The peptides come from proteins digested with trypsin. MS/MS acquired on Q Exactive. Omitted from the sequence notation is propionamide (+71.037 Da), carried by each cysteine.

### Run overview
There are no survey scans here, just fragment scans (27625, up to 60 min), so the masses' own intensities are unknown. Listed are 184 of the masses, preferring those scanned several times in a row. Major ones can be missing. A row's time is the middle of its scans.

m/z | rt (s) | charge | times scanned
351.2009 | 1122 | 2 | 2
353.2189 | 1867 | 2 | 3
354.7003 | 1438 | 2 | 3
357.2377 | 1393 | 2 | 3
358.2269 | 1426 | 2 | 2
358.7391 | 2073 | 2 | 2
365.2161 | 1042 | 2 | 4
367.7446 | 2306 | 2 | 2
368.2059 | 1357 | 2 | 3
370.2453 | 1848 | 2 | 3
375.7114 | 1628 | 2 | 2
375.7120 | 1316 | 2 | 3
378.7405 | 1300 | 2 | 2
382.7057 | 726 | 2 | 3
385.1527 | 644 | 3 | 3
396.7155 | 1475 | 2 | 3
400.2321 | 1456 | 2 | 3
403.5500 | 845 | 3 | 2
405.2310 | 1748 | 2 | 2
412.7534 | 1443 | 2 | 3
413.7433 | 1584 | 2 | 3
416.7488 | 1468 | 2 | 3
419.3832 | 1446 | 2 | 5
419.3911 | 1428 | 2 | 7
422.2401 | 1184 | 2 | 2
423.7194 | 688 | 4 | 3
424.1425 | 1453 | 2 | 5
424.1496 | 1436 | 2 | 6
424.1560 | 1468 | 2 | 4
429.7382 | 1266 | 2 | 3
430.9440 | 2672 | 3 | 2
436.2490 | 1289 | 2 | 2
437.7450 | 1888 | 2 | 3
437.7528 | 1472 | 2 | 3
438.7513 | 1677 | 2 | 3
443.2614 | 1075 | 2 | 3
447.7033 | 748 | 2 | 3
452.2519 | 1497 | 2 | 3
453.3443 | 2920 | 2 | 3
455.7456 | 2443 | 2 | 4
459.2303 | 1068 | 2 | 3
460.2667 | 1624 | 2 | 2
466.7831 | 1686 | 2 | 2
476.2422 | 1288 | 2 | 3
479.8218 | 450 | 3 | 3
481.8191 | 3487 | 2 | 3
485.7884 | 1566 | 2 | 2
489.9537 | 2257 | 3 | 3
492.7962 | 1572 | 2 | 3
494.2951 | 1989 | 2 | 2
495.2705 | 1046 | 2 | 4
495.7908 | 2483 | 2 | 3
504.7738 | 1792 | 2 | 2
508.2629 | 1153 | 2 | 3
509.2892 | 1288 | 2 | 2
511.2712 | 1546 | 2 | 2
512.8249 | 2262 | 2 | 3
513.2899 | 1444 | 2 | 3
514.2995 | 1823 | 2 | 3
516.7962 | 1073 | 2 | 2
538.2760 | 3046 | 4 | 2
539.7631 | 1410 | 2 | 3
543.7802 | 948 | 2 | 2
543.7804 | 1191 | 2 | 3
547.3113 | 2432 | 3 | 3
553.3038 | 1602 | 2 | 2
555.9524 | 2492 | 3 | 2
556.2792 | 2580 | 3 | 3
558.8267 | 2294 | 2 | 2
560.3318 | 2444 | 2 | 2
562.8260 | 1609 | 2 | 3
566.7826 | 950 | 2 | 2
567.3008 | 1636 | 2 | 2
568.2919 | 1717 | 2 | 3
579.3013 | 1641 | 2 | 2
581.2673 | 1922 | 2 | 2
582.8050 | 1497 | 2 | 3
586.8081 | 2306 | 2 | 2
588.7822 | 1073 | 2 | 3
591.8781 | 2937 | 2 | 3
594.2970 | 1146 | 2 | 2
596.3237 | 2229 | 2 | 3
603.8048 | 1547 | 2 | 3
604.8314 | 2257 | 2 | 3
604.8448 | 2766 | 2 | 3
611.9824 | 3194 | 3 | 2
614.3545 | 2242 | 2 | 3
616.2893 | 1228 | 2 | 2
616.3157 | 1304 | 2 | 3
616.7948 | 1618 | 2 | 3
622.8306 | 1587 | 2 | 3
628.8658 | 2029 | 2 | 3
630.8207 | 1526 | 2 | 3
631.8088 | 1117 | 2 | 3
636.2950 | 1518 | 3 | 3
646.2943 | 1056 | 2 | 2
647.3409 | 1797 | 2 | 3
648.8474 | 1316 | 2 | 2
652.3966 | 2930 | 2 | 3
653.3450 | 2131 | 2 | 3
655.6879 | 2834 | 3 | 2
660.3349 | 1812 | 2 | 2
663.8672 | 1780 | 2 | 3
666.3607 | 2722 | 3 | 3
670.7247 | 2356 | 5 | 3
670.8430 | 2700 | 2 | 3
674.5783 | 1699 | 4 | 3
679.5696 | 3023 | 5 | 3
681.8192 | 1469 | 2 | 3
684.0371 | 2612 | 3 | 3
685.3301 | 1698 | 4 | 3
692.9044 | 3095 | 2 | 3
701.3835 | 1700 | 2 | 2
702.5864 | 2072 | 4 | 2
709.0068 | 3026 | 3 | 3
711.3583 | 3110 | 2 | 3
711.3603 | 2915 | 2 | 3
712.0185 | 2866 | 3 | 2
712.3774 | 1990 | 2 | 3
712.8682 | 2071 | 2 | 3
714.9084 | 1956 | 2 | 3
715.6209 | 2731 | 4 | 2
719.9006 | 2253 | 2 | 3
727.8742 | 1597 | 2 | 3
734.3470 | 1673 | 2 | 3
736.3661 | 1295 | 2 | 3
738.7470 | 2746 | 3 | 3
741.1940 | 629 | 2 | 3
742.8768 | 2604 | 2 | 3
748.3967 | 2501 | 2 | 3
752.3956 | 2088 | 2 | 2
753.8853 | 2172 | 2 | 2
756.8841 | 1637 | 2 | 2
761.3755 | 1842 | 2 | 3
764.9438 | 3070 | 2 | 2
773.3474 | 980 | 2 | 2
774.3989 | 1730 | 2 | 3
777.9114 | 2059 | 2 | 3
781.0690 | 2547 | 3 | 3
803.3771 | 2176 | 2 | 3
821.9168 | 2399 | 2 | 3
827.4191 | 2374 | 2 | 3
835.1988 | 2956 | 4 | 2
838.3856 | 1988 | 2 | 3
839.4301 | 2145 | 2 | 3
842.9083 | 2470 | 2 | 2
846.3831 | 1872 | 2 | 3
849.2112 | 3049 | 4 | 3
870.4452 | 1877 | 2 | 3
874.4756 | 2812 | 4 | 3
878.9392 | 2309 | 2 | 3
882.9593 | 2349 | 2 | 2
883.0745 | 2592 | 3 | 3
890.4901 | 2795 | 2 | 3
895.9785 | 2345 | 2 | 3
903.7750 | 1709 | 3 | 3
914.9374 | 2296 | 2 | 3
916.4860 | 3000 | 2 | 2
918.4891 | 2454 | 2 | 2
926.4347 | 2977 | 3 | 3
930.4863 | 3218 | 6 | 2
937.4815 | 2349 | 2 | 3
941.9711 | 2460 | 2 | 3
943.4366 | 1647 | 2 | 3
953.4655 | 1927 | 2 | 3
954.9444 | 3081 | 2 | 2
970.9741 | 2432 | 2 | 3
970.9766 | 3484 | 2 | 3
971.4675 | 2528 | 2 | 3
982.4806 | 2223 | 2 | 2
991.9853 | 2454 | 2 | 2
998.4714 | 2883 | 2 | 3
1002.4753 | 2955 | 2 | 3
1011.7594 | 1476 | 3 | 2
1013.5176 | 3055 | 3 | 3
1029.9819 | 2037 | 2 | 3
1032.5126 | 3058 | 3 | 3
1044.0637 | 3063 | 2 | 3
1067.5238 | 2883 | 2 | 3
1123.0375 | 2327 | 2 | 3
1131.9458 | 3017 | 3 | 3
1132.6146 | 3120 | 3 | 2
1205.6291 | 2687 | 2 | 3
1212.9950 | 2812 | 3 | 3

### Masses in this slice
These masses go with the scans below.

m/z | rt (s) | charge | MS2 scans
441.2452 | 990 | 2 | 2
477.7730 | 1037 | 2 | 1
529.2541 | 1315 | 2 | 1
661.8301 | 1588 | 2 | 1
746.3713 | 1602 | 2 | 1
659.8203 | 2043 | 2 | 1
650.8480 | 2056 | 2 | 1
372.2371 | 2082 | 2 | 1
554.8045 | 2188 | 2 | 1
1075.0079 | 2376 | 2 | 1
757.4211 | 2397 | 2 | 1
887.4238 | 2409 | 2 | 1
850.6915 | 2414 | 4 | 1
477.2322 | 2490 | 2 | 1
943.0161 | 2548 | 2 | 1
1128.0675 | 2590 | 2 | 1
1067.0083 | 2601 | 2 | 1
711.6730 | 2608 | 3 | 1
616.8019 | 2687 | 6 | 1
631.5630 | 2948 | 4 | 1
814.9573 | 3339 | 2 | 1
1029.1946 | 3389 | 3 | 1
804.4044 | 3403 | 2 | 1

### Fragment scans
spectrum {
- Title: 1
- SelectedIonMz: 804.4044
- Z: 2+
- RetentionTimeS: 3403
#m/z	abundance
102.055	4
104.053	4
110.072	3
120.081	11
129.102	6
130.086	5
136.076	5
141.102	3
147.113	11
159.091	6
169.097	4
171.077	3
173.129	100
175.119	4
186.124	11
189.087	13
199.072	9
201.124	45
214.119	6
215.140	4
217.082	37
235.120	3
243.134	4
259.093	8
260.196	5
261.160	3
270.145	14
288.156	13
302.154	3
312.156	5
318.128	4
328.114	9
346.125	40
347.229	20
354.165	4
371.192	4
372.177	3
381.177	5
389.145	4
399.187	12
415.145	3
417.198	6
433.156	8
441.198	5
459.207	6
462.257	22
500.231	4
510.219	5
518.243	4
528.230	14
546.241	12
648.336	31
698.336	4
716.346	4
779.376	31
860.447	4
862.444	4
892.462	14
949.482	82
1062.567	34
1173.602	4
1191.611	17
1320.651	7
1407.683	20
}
Peak annotations: 147.11 y1; 260.20 y2; 347.23 y3; 462.26 y4; 648.34 y5; 779.38 y6; 892.46 y7; 949.48 y8; 1062.57 y9; 1191.61 y10; 1320.65 y11; 1407.68 y12; 201.12 b2; 288.16 b3; 417.20 b4; 546.24 b5; 716.35 b7; 129.10 y1-18; 130.09 y1-17; 1173.60 y10-18; 270.15 b3-18; 399.19 b4-18; 528.23 b5-18; 698.34 b7-18; 173.13 a2; 518.24 a5; 189.09 int SE-28; 199.07 int SE-18; 215.14 int EI-28; 217.08 int SE; 243.13 int EI; 259.09 int EE; 302.15 int GLM; 318.13 int MW; 328.11 int SEE-18; 346.13 int SEE; 354.17 int EEI-18; 372.18 int EEI; 389.15 int WDS; 433.16 int MWD; 459.21 int LSEE; 102.06 imm. E; 104.05 imm. M; 159.09 imm. W
Possible identities:
1) SLSEEIGLMWDSLK	0.99

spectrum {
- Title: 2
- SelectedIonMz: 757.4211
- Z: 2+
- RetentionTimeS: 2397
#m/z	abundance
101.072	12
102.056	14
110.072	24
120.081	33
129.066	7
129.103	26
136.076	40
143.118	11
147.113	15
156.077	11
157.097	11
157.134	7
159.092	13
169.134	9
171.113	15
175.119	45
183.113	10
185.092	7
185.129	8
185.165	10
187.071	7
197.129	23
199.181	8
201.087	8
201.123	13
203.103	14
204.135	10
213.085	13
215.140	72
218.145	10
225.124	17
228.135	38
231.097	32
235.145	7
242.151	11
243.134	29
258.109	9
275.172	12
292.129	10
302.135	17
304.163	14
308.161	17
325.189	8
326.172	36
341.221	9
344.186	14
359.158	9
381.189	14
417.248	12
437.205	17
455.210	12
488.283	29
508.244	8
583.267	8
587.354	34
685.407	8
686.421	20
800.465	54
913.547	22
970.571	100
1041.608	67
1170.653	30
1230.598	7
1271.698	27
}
Peak annotations: 175.12 y1; 304.16 y2; 417.25 y3; 488.28 y4; 587.35 y5; 686.42 y6; 800.47 y7; 913.55 y8; 970.57 y9; 1041.61 y10; 1170.65 y11; 1271.70 y12; 243.13 b2; 344.19 b3; 225.12 b2-18; 326.17 b3-18; 455.21 b4-18; 102.06 a1; 215.14 a2; 101.07 int AG-28; 129.07 int AG; 143.12 int GL-28; 157.13 int AL-28; 171.11 int GL; 185.13 int AL; 201.09 int EA; 203.10 int TE-28; 228.14 int LN; 231.10 int TE; 242.15 int AGL; 258.11 int EAG; 302.14 int TEA; 359.16 int TEAG
Possible identities:
1) ELTEAGLNVVALER	0.90

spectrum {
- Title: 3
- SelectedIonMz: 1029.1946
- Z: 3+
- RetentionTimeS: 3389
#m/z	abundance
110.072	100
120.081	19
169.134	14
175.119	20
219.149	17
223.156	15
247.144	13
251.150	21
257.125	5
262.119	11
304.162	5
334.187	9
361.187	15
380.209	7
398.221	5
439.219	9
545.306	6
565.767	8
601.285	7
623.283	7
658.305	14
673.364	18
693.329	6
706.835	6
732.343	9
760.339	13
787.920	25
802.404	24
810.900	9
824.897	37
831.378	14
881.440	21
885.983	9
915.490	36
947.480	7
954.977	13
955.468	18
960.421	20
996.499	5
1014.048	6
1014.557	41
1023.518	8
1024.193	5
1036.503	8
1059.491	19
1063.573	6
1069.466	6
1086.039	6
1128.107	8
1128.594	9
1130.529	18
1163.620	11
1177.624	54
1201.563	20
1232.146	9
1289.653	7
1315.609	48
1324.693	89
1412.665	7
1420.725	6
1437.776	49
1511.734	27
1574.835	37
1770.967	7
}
Peak annotations: 175.12 y1; 304.16 y2; 545.31 y4; 673.36 y5; 802.40 y6; 915.49 y7; 1014.56 y8; 1177.62 y9; 1324.69 y10; 1437.78 y11; 1574.84 y12; 787.92 y12^2; 1770.97 y14; 885.98 y14^2; 1014.05 y17^2; 1063.57 y18^2; 1128.11 y19^2; 1163.62 y20^2; 1232.15 y21^2; 1289.65 y22^2; 247.14 b2; 361.19 b3; 623.28 b5; 760.34 b6; 831.38 b7; 960.42 b8; 1059.49 b9; 1130.53 b10; 565.77 b10^2; 1201.56 b11; 601.29 b11^2; 1315.61 b12; 658.31 b12^2; 1412.67 b13; 706.84 b13^2; 1511.73 b14; 824.90 b15^2; 881.44 b16^2; 954.98 b17^2; 1036.50 b18^2; 1086.04 b19^2; 219.15 a2; 732.34 a6; 1023.52 p-17^3; 223.16 int HL-28; 251.15 int HL; 257.13 int QQ; 262.12 int FN; 334.19 int PVH; 398.22 int HLF; 110.07 imm. H; 120.08 imm. F
Possible identities:
1) VFNFDHAEVAANPVHLFYVLEQQIER	0.99

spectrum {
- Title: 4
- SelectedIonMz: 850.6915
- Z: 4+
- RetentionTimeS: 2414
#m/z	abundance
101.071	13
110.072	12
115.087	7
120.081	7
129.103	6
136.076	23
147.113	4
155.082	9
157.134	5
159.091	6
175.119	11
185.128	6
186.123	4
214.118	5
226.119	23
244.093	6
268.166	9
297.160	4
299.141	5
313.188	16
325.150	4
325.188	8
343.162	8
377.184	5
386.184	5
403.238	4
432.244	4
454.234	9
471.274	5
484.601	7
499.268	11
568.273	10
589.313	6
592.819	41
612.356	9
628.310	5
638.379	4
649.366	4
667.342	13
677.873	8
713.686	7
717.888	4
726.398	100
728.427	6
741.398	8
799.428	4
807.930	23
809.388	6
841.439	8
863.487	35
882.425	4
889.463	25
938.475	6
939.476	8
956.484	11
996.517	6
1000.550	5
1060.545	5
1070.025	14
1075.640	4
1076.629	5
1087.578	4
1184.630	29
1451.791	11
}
Peak annotations: 175.12 y1; 638.38 y6; 863.49 y8; 432.24 y8^2; 1000.55 y9; 1087.58 y10; 1184.63 y11; 592.82 y11^2; 649.37 y12^2; 677.87 y13^2; 1451.79 y14; 726.40 y14^2; 484.60 y14^3; 807.93 y15^2; 889.46 y16^2; 1060.55 y19^2; 185.13 b2; 313.19 b3; 499.27 b4; 612.36 b5; 741.40 b6; 956.48 b8; 717.89 y14-17^2; 938.48 b8-18; 157.13 a2; 471.27 a4; 155.08 int PG; 186.12 int NV-28; 214.12 int NV; 226.12 int QP; 244.09 int EN; 268.17 int PGL; 325.15 int VEN-18; 325.19 int PQV; 343.16 int VEN; 377.18 int NVY; 386.18 int AQW; 454.23 int PQVE; 568.27 int PQVEN; 589.31 int PGLPSH; 667.34 int PQVENV; 101.07 imm. Q; 110.07 imm. H; 136.08 imm. Y; 159.09 imm. W; 939.48 b8-18 isotope
Possible identities:
1) IAQWLESQPQVENVYYPGLPSHPQHALAAR	0.99

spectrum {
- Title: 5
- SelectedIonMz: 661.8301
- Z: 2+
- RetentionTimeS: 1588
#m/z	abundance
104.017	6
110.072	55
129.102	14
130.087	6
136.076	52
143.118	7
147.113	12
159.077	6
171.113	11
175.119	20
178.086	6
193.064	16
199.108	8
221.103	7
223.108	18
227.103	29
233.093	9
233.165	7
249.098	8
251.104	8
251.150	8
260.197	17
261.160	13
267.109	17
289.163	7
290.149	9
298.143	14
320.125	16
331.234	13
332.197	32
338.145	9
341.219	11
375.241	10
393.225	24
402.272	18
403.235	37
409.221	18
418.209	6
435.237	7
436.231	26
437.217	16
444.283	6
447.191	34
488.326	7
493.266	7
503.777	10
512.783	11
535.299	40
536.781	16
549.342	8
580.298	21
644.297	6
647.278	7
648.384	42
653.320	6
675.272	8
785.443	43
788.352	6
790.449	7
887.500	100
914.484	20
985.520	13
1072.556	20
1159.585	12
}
Peak annotations: 175.12 y1; 289.16 y2; 436.23 y3; 535.30 y4; 648.38 y5; 785.44 y6; 393.23 y6^2; 914.48 y7; 985.52 y8; 493.27 y8^2; 1072.56 y9; 536.78 y9^2; 1159.59 y10; 580.30 y10^2; 251.10 b2; 675.27 b6; 338.15 b6^2; 788.35 b7; 233.09 b2-18; 320.13 b3-18; 223.11 a2; 647.28 a6; 653.32 p-17^2; 159.08 int SA; 249.10 int EH-18; 251.15 int HL; 267.11 int EH; 110.07 imm. H; 136.08 imm. Y
Possible identities:
1) YSSAEHLVFNR	0.99

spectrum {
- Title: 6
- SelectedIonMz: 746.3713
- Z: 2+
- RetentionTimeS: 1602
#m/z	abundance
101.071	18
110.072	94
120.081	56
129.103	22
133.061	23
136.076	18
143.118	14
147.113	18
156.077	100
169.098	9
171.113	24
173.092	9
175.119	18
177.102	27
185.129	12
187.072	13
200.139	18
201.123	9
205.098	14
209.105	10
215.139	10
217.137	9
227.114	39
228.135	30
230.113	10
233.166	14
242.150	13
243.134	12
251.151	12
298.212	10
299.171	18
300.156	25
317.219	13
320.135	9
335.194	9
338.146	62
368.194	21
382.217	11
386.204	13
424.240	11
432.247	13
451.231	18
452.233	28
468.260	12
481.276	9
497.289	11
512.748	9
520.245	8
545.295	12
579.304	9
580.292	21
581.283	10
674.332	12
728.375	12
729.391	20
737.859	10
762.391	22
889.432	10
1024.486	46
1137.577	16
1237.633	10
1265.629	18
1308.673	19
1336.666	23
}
Peak annotations: 156.08 y1; 227.11 y2; 468.26 y4; 382.22 b3; 762.39 b7; 1024.49 b9; 512.75 b9^2; 1137.58 b10; 1265.63 b11; 1336.67 b12; 209.11 y2-18; 338.15 y3-17; 451.23 y4-17; 1237.63 a11; 1308.67 a12; 737.86 p-17^2; 169.10 int PA; 187.07 int AD; 242.15 int LQ; 101.07 imm. Q; 110.07 imm. H; 120.08 imm. F
Possible identities:
1) RPQPPADFDLQAH	0.99

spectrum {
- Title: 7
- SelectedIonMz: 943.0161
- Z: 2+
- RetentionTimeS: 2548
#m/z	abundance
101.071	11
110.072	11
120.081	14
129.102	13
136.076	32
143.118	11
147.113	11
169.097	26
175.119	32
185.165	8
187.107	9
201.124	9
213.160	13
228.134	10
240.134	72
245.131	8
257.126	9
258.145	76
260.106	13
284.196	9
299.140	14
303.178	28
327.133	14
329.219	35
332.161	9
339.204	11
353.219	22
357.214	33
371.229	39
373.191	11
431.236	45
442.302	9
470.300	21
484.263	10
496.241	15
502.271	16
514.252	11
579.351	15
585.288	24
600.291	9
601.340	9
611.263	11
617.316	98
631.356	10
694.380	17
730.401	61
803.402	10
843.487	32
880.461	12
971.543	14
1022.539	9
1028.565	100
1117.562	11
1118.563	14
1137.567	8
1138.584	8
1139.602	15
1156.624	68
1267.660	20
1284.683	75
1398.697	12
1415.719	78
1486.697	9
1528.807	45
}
Peak annotations: 175.12 y1; 303.18 y2; 431.24 y3; 617.32 y4; 730.40 y5; 843.49 y6; 971.54 y7; 1028.57 y8; 1156.62 y9; 1284.68 y10; 1415.72 y11; 1528.81 y12; 187.11 b2; 258.15 b3; 357.21 b4; 470.30 b5; 601.34 b6; 600.29 y4-17; 1139.60 y9-17; 1267.66 y10-17; 1398.70 y11-17; 169.10 b2-18; 240.13 b3-18; 339.20 b4-18; 1138.58 b11-17; 329.22 a4; 442.30 a5; 185.17 int VL-28; 213.16 int VL; 245.13 int LM; 257.13 int QQ; 260.11 int MQ; 284.20 int AVL; 371.23 int SAVL; 373.19 int LMQ; 101.07 imm. Q
Possible identities:
1) VSAVLMQQGQLIWQQR	0.50
2) VSAVLMQQGQIIWQQR	0.50
Leucine and isoleucine cannot be told apart here.

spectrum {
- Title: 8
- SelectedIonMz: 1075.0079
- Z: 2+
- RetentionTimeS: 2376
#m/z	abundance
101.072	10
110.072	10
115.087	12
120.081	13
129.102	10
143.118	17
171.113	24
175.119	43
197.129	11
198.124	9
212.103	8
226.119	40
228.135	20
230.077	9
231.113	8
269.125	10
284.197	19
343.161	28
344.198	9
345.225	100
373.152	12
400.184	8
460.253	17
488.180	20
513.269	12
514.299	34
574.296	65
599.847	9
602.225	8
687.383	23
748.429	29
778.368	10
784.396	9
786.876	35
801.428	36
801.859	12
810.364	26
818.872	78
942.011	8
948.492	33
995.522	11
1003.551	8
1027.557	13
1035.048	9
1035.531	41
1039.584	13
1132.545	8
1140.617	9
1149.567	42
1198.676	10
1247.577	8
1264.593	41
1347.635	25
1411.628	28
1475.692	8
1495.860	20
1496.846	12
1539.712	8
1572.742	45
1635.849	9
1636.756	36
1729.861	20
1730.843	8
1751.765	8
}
Peak annotations: 175.12 y1; 345.23 y3; 460.25 y4; 574.30 y5; 687.38 y6; 801.43 y7; 948.49 y8; 1035.53 y9; 1149.57 y10; 1264.59 y11; 1411.63 y12; 1636.76 y14; 818.87 y14^2; 1751.77 y15; 171.11 b2; 284.20 b3; 513.27 b5; 784.40 y7-17; 1132.55 y10-17; 1247.58 y11-17; 1347.64 y12-64; 1475.69 y13-64; 1572.74 y14-64; 786.88 y14-64^2; 810.36 y14-17^2; 143.12 a2; 198.12 int PQ-28; 226.12 int PQ; 228.14 int IN; 230.08 int ND; 343.16 int IND; 373.15 int PQM[Oxidation]; 400.18 int INDG; 488.18 int DPQM[Oxidation]; 602.23 int PQM[Oxidation]DN; 101.07 imm. Q; 120.08 imm. F
Possible identities:
1) GLINDPQM[Oxidation]DNSFNINDGLR	0.99

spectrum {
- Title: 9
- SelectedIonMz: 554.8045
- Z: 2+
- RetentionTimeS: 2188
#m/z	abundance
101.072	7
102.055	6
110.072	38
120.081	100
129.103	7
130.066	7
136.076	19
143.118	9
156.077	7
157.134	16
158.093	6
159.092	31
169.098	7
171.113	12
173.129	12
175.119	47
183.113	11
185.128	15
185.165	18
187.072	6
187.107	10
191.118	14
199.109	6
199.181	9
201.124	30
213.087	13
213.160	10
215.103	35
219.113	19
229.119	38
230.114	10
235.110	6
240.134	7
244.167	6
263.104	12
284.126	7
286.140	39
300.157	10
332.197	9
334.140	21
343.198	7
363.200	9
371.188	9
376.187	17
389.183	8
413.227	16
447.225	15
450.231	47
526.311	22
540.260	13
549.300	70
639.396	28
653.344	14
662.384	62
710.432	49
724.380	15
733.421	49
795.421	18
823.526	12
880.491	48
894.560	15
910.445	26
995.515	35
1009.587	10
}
Peak annotations: 175.12 y1; 363.20 y3; 450.23 y4; 549.30 y5; 662.38 y6; 733.42 y7; 880.49 y8; 995.52 y9; 229.12 b2; 376.19 b3; 447.23 b4; 158.09 y1-17; 201.12 a2; 157.13 int AL-28; 169.10 int VS-18; 185.13 int AL; 185.17 int LV-28; 187.11 int VS; 191.12 int FA-28; 213.16 int LV; 219.11 int FA; 235.11 int DF-28; 263.10 int DF; 332.20 int FAL; 334.14 int DFA; 120.08 imm. F
Possible identities:
1) IDFALVSSTR	0.99
Likely interfering peptide: TPDAALSFMR (2+, m/z 554.78): 199.11 b2; 540.26 y4; 653.34 y5; 724.38 y6; 795.42 y7; 910.45 y8

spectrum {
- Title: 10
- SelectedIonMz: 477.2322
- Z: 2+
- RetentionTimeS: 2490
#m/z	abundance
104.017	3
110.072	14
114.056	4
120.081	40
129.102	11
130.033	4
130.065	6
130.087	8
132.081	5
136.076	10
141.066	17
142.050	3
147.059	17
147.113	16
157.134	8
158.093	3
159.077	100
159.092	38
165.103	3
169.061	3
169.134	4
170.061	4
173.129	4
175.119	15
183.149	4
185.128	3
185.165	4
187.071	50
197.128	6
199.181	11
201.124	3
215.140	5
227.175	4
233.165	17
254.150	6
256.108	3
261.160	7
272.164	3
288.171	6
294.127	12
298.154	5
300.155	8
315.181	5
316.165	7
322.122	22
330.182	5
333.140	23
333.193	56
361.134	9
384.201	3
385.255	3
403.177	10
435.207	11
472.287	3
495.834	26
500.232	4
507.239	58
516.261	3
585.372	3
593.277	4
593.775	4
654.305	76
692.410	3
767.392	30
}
Peak annotations: 147.11 y1; 333.19 y2; 507.24 y3; 654.31 y4; 767.39 y5; 384.20 y5^2; 187.07 b2; 300.16 b3; 129.10 y1-18; 130.09 y1-17; 315.18 y2-18; 316.17 y2-17; 169.06 b2-18; 159.08 a2; 272.16 a3; 157.13 int AL-28; 185.13 int AL; 233.17 int LF-28; 261.16 int LF; 294.13 int FC-28; 322.12 int FC; 333.14 int CW-28; 361.13 int CW; 435.21 int LFC; 120.08 imm. F; 159.09 imm. W
Possible identities:
1) DALFCWK	0.99

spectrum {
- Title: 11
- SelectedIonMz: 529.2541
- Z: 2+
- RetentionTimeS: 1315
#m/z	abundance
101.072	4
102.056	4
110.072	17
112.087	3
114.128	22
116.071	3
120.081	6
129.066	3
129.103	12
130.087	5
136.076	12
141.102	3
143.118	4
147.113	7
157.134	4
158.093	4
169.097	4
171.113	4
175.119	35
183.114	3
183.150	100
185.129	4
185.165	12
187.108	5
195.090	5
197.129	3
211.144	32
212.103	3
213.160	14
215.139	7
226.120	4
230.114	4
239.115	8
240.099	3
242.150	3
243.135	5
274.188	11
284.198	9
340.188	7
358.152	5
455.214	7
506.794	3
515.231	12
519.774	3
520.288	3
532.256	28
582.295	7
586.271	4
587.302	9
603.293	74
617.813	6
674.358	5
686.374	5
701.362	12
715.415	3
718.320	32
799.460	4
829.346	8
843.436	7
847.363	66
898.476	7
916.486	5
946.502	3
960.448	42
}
Peak annotations: 175.12 y1; 532.26 y4; 603.29 y5; 718.32 y6; 847.36 y7; 960.45 y8; 211.14 b2; 340.19 b3; 455.21 b4; 158.09 y1-17; 515.23 y4-17; 586.27 y5-17; 829.35 y7-18; 183.15 a2; 141.10 int AP-28; 169.10 int AP; 215.14 int LE-28; 243.14 int LE; 102.06 imm. E; 112.09 imm. R-17
Possible identities:
1) PLEDAPMER	0.99

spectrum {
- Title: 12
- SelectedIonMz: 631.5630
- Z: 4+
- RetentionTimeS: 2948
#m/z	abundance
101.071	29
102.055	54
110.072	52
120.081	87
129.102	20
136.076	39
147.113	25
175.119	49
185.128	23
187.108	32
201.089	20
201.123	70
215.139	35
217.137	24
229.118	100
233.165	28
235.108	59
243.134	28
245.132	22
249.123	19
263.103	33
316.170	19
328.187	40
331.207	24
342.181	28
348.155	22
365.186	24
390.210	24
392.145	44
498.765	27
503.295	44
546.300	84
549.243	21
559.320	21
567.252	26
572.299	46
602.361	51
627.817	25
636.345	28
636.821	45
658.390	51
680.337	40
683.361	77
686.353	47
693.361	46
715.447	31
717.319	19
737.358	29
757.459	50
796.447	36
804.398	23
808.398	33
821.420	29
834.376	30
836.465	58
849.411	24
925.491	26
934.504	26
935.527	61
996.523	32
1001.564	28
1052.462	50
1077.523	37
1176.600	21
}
Peak annotations: 175.12 y1; 546.30 y5; 683.36 y6; 342.18 y6^2; 796.45 y7; 925.49 y8; 996.52 y9; 498.77 y9^2; 572.30 y10^2; 636.82 y11^2; 686.35 y12^2; 567.25 b6; 680.34 b7; 737.36 b8; 808.40 b9; 1052.46 b11; 390.21 y7-17^2; 627.82 y11-18^2; 849.41 y15-17^2; 549.24 b6-18; 328.19 int VVE; 348.16 int EFA; 102.06 imm. E; 110.07 imm. H; 120.08 imm. F
Possible identities:
1) GGDHSILGAEDVVEFAELHGLNSR selected as M+1	0.99

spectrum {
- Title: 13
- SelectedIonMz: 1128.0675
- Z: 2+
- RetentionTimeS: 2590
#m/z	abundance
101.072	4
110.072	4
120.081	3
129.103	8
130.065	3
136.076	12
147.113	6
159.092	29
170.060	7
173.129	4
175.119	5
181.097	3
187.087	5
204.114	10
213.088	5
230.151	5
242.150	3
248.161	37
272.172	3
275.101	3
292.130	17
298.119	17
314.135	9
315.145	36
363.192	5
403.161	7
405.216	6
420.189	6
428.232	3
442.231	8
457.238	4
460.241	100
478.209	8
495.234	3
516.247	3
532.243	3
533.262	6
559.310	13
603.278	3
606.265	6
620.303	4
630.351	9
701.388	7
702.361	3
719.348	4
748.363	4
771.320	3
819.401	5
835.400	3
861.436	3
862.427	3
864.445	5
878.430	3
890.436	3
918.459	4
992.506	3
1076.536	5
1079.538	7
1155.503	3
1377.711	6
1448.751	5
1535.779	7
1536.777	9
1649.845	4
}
Peak annotations: 147.11 y1; 248.16 y2; 363.19 y3; 460.24 y4; 559.31 y5; 630.35 y6; 701.39 y7; 864.45 y8; 992.51 y9; 1079.54 y10; 1377.71 y13; 1448.75 y14; 1535.78 y15; 315.15 b2; 478.21 b3; 606.27 b4; 719.35 b5; 129.10 y1-18; 230.15 y2-18; 442.23 y4-18; 298.12 b2-17; 213.09 int PD; 242.15 int QL; 292.13 int QY; 314.14 int PDT; 405.22 int YQL; 420.19 int QYQ; 457.24 int QLSQ; 101.07 imm. Q; 136.08 imm. Y; 159.09 imm. W; 1536.78 y15 isotope
Possible identities:
1) WQYQLSAGQLSQYAAVPDTK selected as M+1	0.99

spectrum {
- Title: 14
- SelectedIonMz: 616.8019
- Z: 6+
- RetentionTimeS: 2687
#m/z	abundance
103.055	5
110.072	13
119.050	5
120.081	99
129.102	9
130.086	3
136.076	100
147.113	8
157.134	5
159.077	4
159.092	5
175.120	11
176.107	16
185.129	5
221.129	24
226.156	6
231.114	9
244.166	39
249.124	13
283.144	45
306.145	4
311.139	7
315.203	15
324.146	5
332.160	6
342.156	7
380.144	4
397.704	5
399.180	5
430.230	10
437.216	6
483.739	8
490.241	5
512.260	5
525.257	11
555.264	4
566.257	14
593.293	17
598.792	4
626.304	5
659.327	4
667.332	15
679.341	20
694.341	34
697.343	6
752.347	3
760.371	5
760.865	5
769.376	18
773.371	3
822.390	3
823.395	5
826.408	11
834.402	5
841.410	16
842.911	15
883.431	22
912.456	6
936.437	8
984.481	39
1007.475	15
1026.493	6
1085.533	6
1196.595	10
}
Peak annotations: nothing assigned
Possible identities: no confident match

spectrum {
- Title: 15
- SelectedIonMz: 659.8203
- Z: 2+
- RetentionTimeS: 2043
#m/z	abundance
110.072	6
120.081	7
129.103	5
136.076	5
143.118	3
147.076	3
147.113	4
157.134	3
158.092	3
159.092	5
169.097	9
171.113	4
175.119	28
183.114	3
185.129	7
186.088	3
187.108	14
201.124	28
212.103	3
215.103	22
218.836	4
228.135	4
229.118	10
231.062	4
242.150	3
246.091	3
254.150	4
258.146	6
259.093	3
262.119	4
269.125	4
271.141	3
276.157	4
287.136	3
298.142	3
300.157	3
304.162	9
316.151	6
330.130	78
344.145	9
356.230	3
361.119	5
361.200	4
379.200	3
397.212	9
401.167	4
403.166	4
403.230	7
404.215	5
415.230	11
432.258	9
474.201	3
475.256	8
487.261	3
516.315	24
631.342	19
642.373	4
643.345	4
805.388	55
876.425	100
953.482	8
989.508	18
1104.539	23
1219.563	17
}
Peak annotations: 175.12 y1; 304.16 y2; 403.23 y3; 516.32 y4; 631.34 y5; 805.39 y6; 876.43 y7; 989.51 y8; 1104.54 y9; 1219.56 y10; 215.10 b2; 330.13 b3; 158.09 y1-17; 287.14 y2-17; 187.11 a2; 157.13 int IA-28; 185.13 int IA; 201.12 int DI-28; 229.12 int DI; 231.06 int DD; 246.09 int AC; 300.16 int DIA; 344.15 int DDI; 361.12 int ACD; 403.17 int CDL; 474.20 int DIAC
Possible identities:
1) VDDIACDLVER	0.99

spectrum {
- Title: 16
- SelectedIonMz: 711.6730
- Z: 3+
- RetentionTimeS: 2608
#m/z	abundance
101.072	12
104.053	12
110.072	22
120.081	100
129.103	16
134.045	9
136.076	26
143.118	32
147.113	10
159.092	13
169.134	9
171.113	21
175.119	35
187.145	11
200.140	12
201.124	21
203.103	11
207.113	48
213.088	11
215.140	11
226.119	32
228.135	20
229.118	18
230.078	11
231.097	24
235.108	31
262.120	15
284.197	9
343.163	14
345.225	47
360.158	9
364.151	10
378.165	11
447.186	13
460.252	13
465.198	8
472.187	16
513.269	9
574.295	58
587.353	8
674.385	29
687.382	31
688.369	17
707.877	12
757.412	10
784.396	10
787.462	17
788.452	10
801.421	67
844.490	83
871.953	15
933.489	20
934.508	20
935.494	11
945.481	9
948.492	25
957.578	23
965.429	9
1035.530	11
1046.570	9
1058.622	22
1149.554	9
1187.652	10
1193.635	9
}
Against scan 8, this peptide measures about 16.00 Da lighter. The peaks in common include that scan's y1, y3, y4, y5, y6, y7, y8 and y9.
Peak annotations: 175.12 y1; 345.23 y3; 460.25 y4; 574.30 y5; 687.38 y6; 801.42 y7; 948.49 y8; 1035.53 y9; 171.11 b2; 284.20 b3; 513.27 b5; 784.40 y7-17; 143.12 a2; 343.16 int IND; 472.19 int DPQM; 101.07 imm. Q; 104.05 imm. M; 120.08 imm. F
Possible identities:
1) GLINDPQMDNSFNINDGLR	0.99

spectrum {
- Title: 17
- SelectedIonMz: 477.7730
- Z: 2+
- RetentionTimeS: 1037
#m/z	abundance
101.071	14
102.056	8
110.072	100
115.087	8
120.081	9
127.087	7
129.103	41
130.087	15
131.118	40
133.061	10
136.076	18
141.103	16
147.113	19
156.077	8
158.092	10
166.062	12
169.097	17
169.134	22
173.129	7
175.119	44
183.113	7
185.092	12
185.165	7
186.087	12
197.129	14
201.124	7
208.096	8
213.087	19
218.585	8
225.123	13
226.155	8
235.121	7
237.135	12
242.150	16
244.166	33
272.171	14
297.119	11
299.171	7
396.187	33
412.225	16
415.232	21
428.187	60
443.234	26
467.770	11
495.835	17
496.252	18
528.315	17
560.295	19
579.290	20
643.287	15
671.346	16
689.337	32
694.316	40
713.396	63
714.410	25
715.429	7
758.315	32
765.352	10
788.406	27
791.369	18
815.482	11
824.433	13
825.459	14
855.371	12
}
Peak annotations: 147.11 y1; 244.17 y2; 415.23 y4; 528.32 y5; 713.40 y7; 242.15 b2; 299.17 b3; 129.10 y1-18; 130.09 y1-17; 226.16 y2-18; 824.43 y8-17; 225.12 b2-17; 101.07 imm. Q
Possible identities:
1) LQGQLGNPK	0.99

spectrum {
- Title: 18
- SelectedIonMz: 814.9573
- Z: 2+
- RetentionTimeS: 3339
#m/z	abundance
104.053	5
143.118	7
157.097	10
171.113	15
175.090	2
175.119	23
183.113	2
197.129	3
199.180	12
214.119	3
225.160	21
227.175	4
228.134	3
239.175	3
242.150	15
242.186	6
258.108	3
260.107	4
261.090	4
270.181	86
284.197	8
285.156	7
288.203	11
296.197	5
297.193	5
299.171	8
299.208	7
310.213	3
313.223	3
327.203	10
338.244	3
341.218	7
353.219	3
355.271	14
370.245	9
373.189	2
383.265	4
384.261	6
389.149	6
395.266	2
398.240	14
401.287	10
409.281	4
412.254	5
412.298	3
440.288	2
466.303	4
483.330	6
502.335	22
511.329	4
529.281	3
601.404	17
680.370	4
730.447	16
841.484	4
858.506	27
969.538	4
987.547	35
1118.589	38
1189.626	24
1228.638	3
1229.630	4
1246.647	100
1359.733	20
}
Peak annotations: 175.12 y1; 288.20 y2; 401.29 y3; 502.34 y4; 601.40 y5; 730.45 y6; 858.51 y7; 987.55 y8; 1118.59 y9; 1189.63 y10; 1246.65 y11; 1359.73 y12; 680.37 y12^2; 157.10 b2; 270.18 b3; 383.27 b4; 440.29 b5; 511.33 b6; 384.26 y3-17; 841.48 y7-17; 969.54 y8-18; 1229.63 y11-17; 242.19 a3; 355.27 a4; 483.33 a6; 143.12 int GI-28; 171.11 int GI; 199.18 int II-28; 227.18 int II; 242.15 int IGA; 258.11 int EQ; 260.11 int GAM; 261.09 int ME; 284.20 int GII; 341.22 int GIIG; 373.19 int IGAM; 389.15 int MEQ; 104.05 imm. M
Possible identities:
1) VGIIGAMEQEVTLLR	0.99

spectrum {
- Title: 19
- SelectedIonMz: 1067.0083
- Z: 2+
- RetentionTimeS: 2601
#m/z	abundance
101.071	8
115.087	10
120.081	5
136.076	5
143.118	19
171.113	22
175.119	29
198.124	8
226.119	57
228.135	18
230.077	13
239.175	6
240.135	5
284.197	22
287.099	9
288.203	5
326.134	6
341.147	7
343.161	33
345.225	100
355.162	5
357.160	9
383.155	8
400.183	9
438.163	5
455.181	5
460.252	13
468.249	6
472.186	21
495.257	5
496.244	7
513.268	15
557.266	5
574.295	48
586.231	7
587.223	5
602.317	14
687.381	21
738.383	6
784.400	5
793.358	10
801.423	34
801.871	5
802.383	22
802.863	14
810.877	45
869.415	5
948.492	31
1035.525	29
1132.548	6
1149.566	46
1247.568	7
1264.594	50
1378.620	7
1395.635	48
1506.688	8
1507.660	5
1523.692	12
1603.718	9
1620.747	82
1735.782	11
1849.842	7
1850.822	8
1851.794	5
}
The same neutral mass as scan 16, at another charge and at about the same time. The peaks in common include scan 16's y1, y3, y4, y5, y6, y7, y8 and y9.
Peak annotations: 175.12 y1; 288.20 y2; 345.23 y3; 460.25 y4; 574.30 y5; 687.38 y6; 801.42 y7; 948.49 y8; 1035.53 y9; 1149.57 y10; 1264.59 y11; 1395.64 y12; 1523.69 y13; 1620.75 y14; 810.88 y14^2; 1735.78 y15; 171.11 b2; 284.20 b3; 513.27 b5; 738.38 b7; 869.42 b8; 557.27 y5-17; 784.40 y7-17; 1132.55 y10-17; 1247.57 y11-17; 1378.62 y12-17; 1603.72 y14-17; 801.87 y14-18^2; 495.26 b5-18; 496.24 b5-17; 143.12 a2; 198.12 int PQ-28; 226.12 int PQ; 228.14 int IN; 230.08 int ND; 287.10 int NDG; 341.15 int DPQ; 343.16 int IND; 357.16 int PQM; 400.18 int INDG; 472.19 int DPQM; 586.23 int PQMDN; 101.07 imm. Q; 120.08 imm. F
Possible identities:
1) GLINDPQMDNSFNINDGLR	0.99

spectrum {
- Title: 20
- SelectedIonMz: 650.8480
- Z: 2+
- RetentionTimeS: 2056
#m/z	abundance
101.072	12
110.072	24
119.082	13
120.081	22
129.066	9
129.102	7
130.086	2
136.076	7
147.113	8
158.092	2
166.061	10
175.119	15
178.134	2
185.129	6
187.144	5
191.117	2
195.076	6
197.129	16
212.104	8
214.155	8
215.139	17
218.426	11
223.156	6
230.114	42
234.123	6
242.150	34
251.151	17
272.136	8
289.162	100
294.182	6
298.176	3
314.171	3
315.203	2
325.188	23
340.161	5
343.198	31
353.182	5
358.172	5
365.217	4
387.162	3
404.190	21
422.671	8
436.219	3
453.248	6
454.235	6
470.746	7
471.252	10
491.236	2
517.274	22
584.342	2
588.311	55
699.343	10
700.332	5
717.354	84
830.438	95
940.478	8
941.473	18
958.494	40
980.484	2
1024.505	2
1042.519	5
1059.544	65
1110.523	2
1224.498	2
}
Peak annotations: 175.12 y1; 289.16 y2; 404.19 y3; 517.27 y4; 588.31 y5; 717.35 y6; 830.44 y7; 958.49 y8; 1059.54 y9; 129.07 b2; 242.15 b3; 343.20 b4; 471.25 b5; 584.34 b6; 158.09 y1-17; 272.14 y2-17; 387.16 y3-17; 699.34 y6-18; 700.33 y6-17; 940.48 y8-18; 941.47 y8-17; 470.75 y8-18^2; 1042.52 y9-17; 325.19 b4-18; 453.25 b5-18; 454.24 b5-17; 101.07 a2; 214.16 a3; 315.20 a4; 185.13 int AI; 187.14 int IT-28; 197.13 int IT-18; 212.10 int TQ-18; 215.14 int IT; 230.11 int TQ; 314.17 int LEA
Possible identities:
1) GAITQLEALDNR	0.99

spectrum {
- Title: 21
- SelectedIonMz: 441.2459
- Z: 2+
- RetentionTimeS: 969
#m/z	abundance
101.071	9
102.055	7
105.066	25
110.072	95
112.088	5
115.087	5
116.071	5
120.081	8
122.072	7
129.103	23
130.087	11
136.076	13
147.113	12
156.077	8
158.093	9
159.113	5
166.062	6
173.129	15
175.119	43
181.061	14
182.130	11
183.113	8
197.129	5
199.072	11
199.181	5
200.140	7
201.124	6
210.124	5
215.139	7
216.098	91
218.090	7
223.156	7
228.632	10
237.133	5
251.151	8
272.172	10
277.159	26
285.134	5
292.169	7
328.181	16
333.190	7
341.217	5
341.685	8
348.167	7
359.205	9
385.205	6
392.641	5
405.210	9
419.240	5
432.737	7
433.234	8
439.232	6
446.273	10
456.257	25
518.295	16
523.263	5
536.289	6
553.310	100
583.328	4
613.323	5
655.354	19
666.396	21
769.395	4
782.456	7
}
Peak annotations: 175.12 y1; 359.21 y3; 456.26 y4; 228.63 y4^2; 553.31 y5; 277.16 y5^2; 666.40 y6; 216.10 b2; 158.09 y1-17; 439.23 y4-17; 536.29 y5-17; 199.07 b2-17; 432.74 p-17^2; 292.17 int PPP; 101.07 imm. Q; 112.09 imm. R-17
Possible identities:
1) SQLPPPSR	0.85
2) something unlisted	0.15

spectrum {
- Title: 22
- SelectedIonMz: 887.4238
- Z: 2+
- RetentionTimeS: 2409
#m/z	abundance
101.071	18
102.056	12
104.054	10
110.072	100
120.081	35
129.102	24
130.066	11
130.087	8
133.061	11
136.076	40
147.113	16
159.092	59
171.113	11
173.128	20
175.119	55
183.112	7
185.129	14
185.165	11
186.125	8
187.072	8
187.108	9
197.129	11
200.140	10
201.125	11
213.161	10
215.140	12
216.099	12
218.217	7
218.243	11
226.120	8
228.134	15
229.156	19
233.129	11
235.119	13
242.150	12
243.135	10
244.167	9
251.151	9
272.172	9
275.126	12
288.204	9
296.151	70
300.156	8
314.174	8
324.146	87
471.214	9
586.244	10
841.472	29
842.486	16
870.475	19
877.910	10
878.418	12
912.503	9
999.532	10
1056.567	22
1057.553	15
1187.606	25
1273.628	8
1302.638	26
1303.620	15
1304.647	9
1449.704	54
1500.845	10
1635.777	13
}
Peak annotations: nothing assigned
Possible identities: unknown

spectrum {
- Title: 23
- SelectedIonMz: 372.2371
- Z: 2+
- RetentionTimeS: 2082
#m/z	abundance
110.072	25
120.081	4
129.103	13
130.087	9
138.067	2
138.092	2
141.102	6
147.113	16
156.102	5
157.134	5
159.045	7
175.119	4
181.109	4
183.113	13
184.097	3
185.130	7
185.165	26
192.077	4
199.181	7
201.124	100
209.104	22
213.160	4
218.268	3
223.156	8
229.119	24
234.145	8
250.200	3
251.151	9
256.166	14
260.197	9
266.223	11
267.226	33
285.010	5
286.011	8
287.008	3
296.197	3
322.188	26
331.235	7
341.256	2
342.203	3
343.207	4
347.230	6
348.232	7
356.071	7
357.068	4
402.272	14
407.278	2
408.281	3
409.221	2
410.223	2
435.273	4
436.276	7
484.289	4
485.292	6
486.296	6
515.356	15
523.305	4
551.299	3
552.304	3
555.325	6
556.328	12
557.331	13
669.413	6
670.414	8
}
Peak annotations: 147.11 y1; 260.20 y2; 331.24 y3; 402.27 y4; 515.36 y5; 229.12 b2; 342.20 b3; 129.10 y1-18; 130.09 y1-17; 201.12 a2; 256.17 int LAA
Possible identities:
1) DLLAAIK	0.70
2) LDLAALK	0.15
The evidence is split between these peptides.

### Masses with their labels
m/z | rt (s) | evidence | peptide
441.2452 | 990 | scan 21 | SQLPPPSR
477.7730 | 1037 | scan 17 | LQGQLGNPK
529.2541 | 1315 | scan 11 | PLEDAPMER
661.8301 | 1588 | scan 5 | YSSAEHLVFNR
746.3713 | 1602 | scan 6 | RPQPPADFDLQAH
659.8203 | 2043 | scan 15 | VDDIACDLVER
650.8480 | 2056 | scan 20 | GAITQLEALDNR
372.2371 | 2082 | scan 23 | DLLAAIK (uncertain)
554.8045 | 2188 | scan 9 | IDFALVSSTR
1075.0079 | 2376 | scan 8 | GLINDPQM[Oxidation]DNSFNINDGLR
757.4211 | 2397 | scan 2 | ELTEAGLNVVALER
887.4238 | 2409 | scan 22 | no label
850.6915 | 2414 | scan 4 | IAQWLESQPQVENVYYPGLPSHPQHALAAR
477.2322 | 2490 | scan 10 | DALFCWK
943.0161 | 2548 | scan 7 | VSAVLMQQGQLIWQQR (I or L uncertain)
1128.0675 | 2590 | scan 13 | WQYQLSAGQLSQYAAVPDTK selected as M+1
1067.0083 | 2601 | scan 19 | GLINDPQMDNSFNINDGLR
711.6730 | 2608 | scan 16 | GLINDPQMDNSFNINDGLR
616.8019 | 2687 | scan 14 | no label
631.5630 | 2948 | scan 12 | GGDHSILGAEDVVEFAELHGLNSR selected as M+1
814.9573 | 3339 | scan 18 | VGIIGAMEQEVTLLR
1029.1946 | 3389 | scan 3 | VFNFDHAEVAANPVHLFYVLEQQIER
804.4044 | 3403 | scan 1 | SLSEEIGLMWDSLK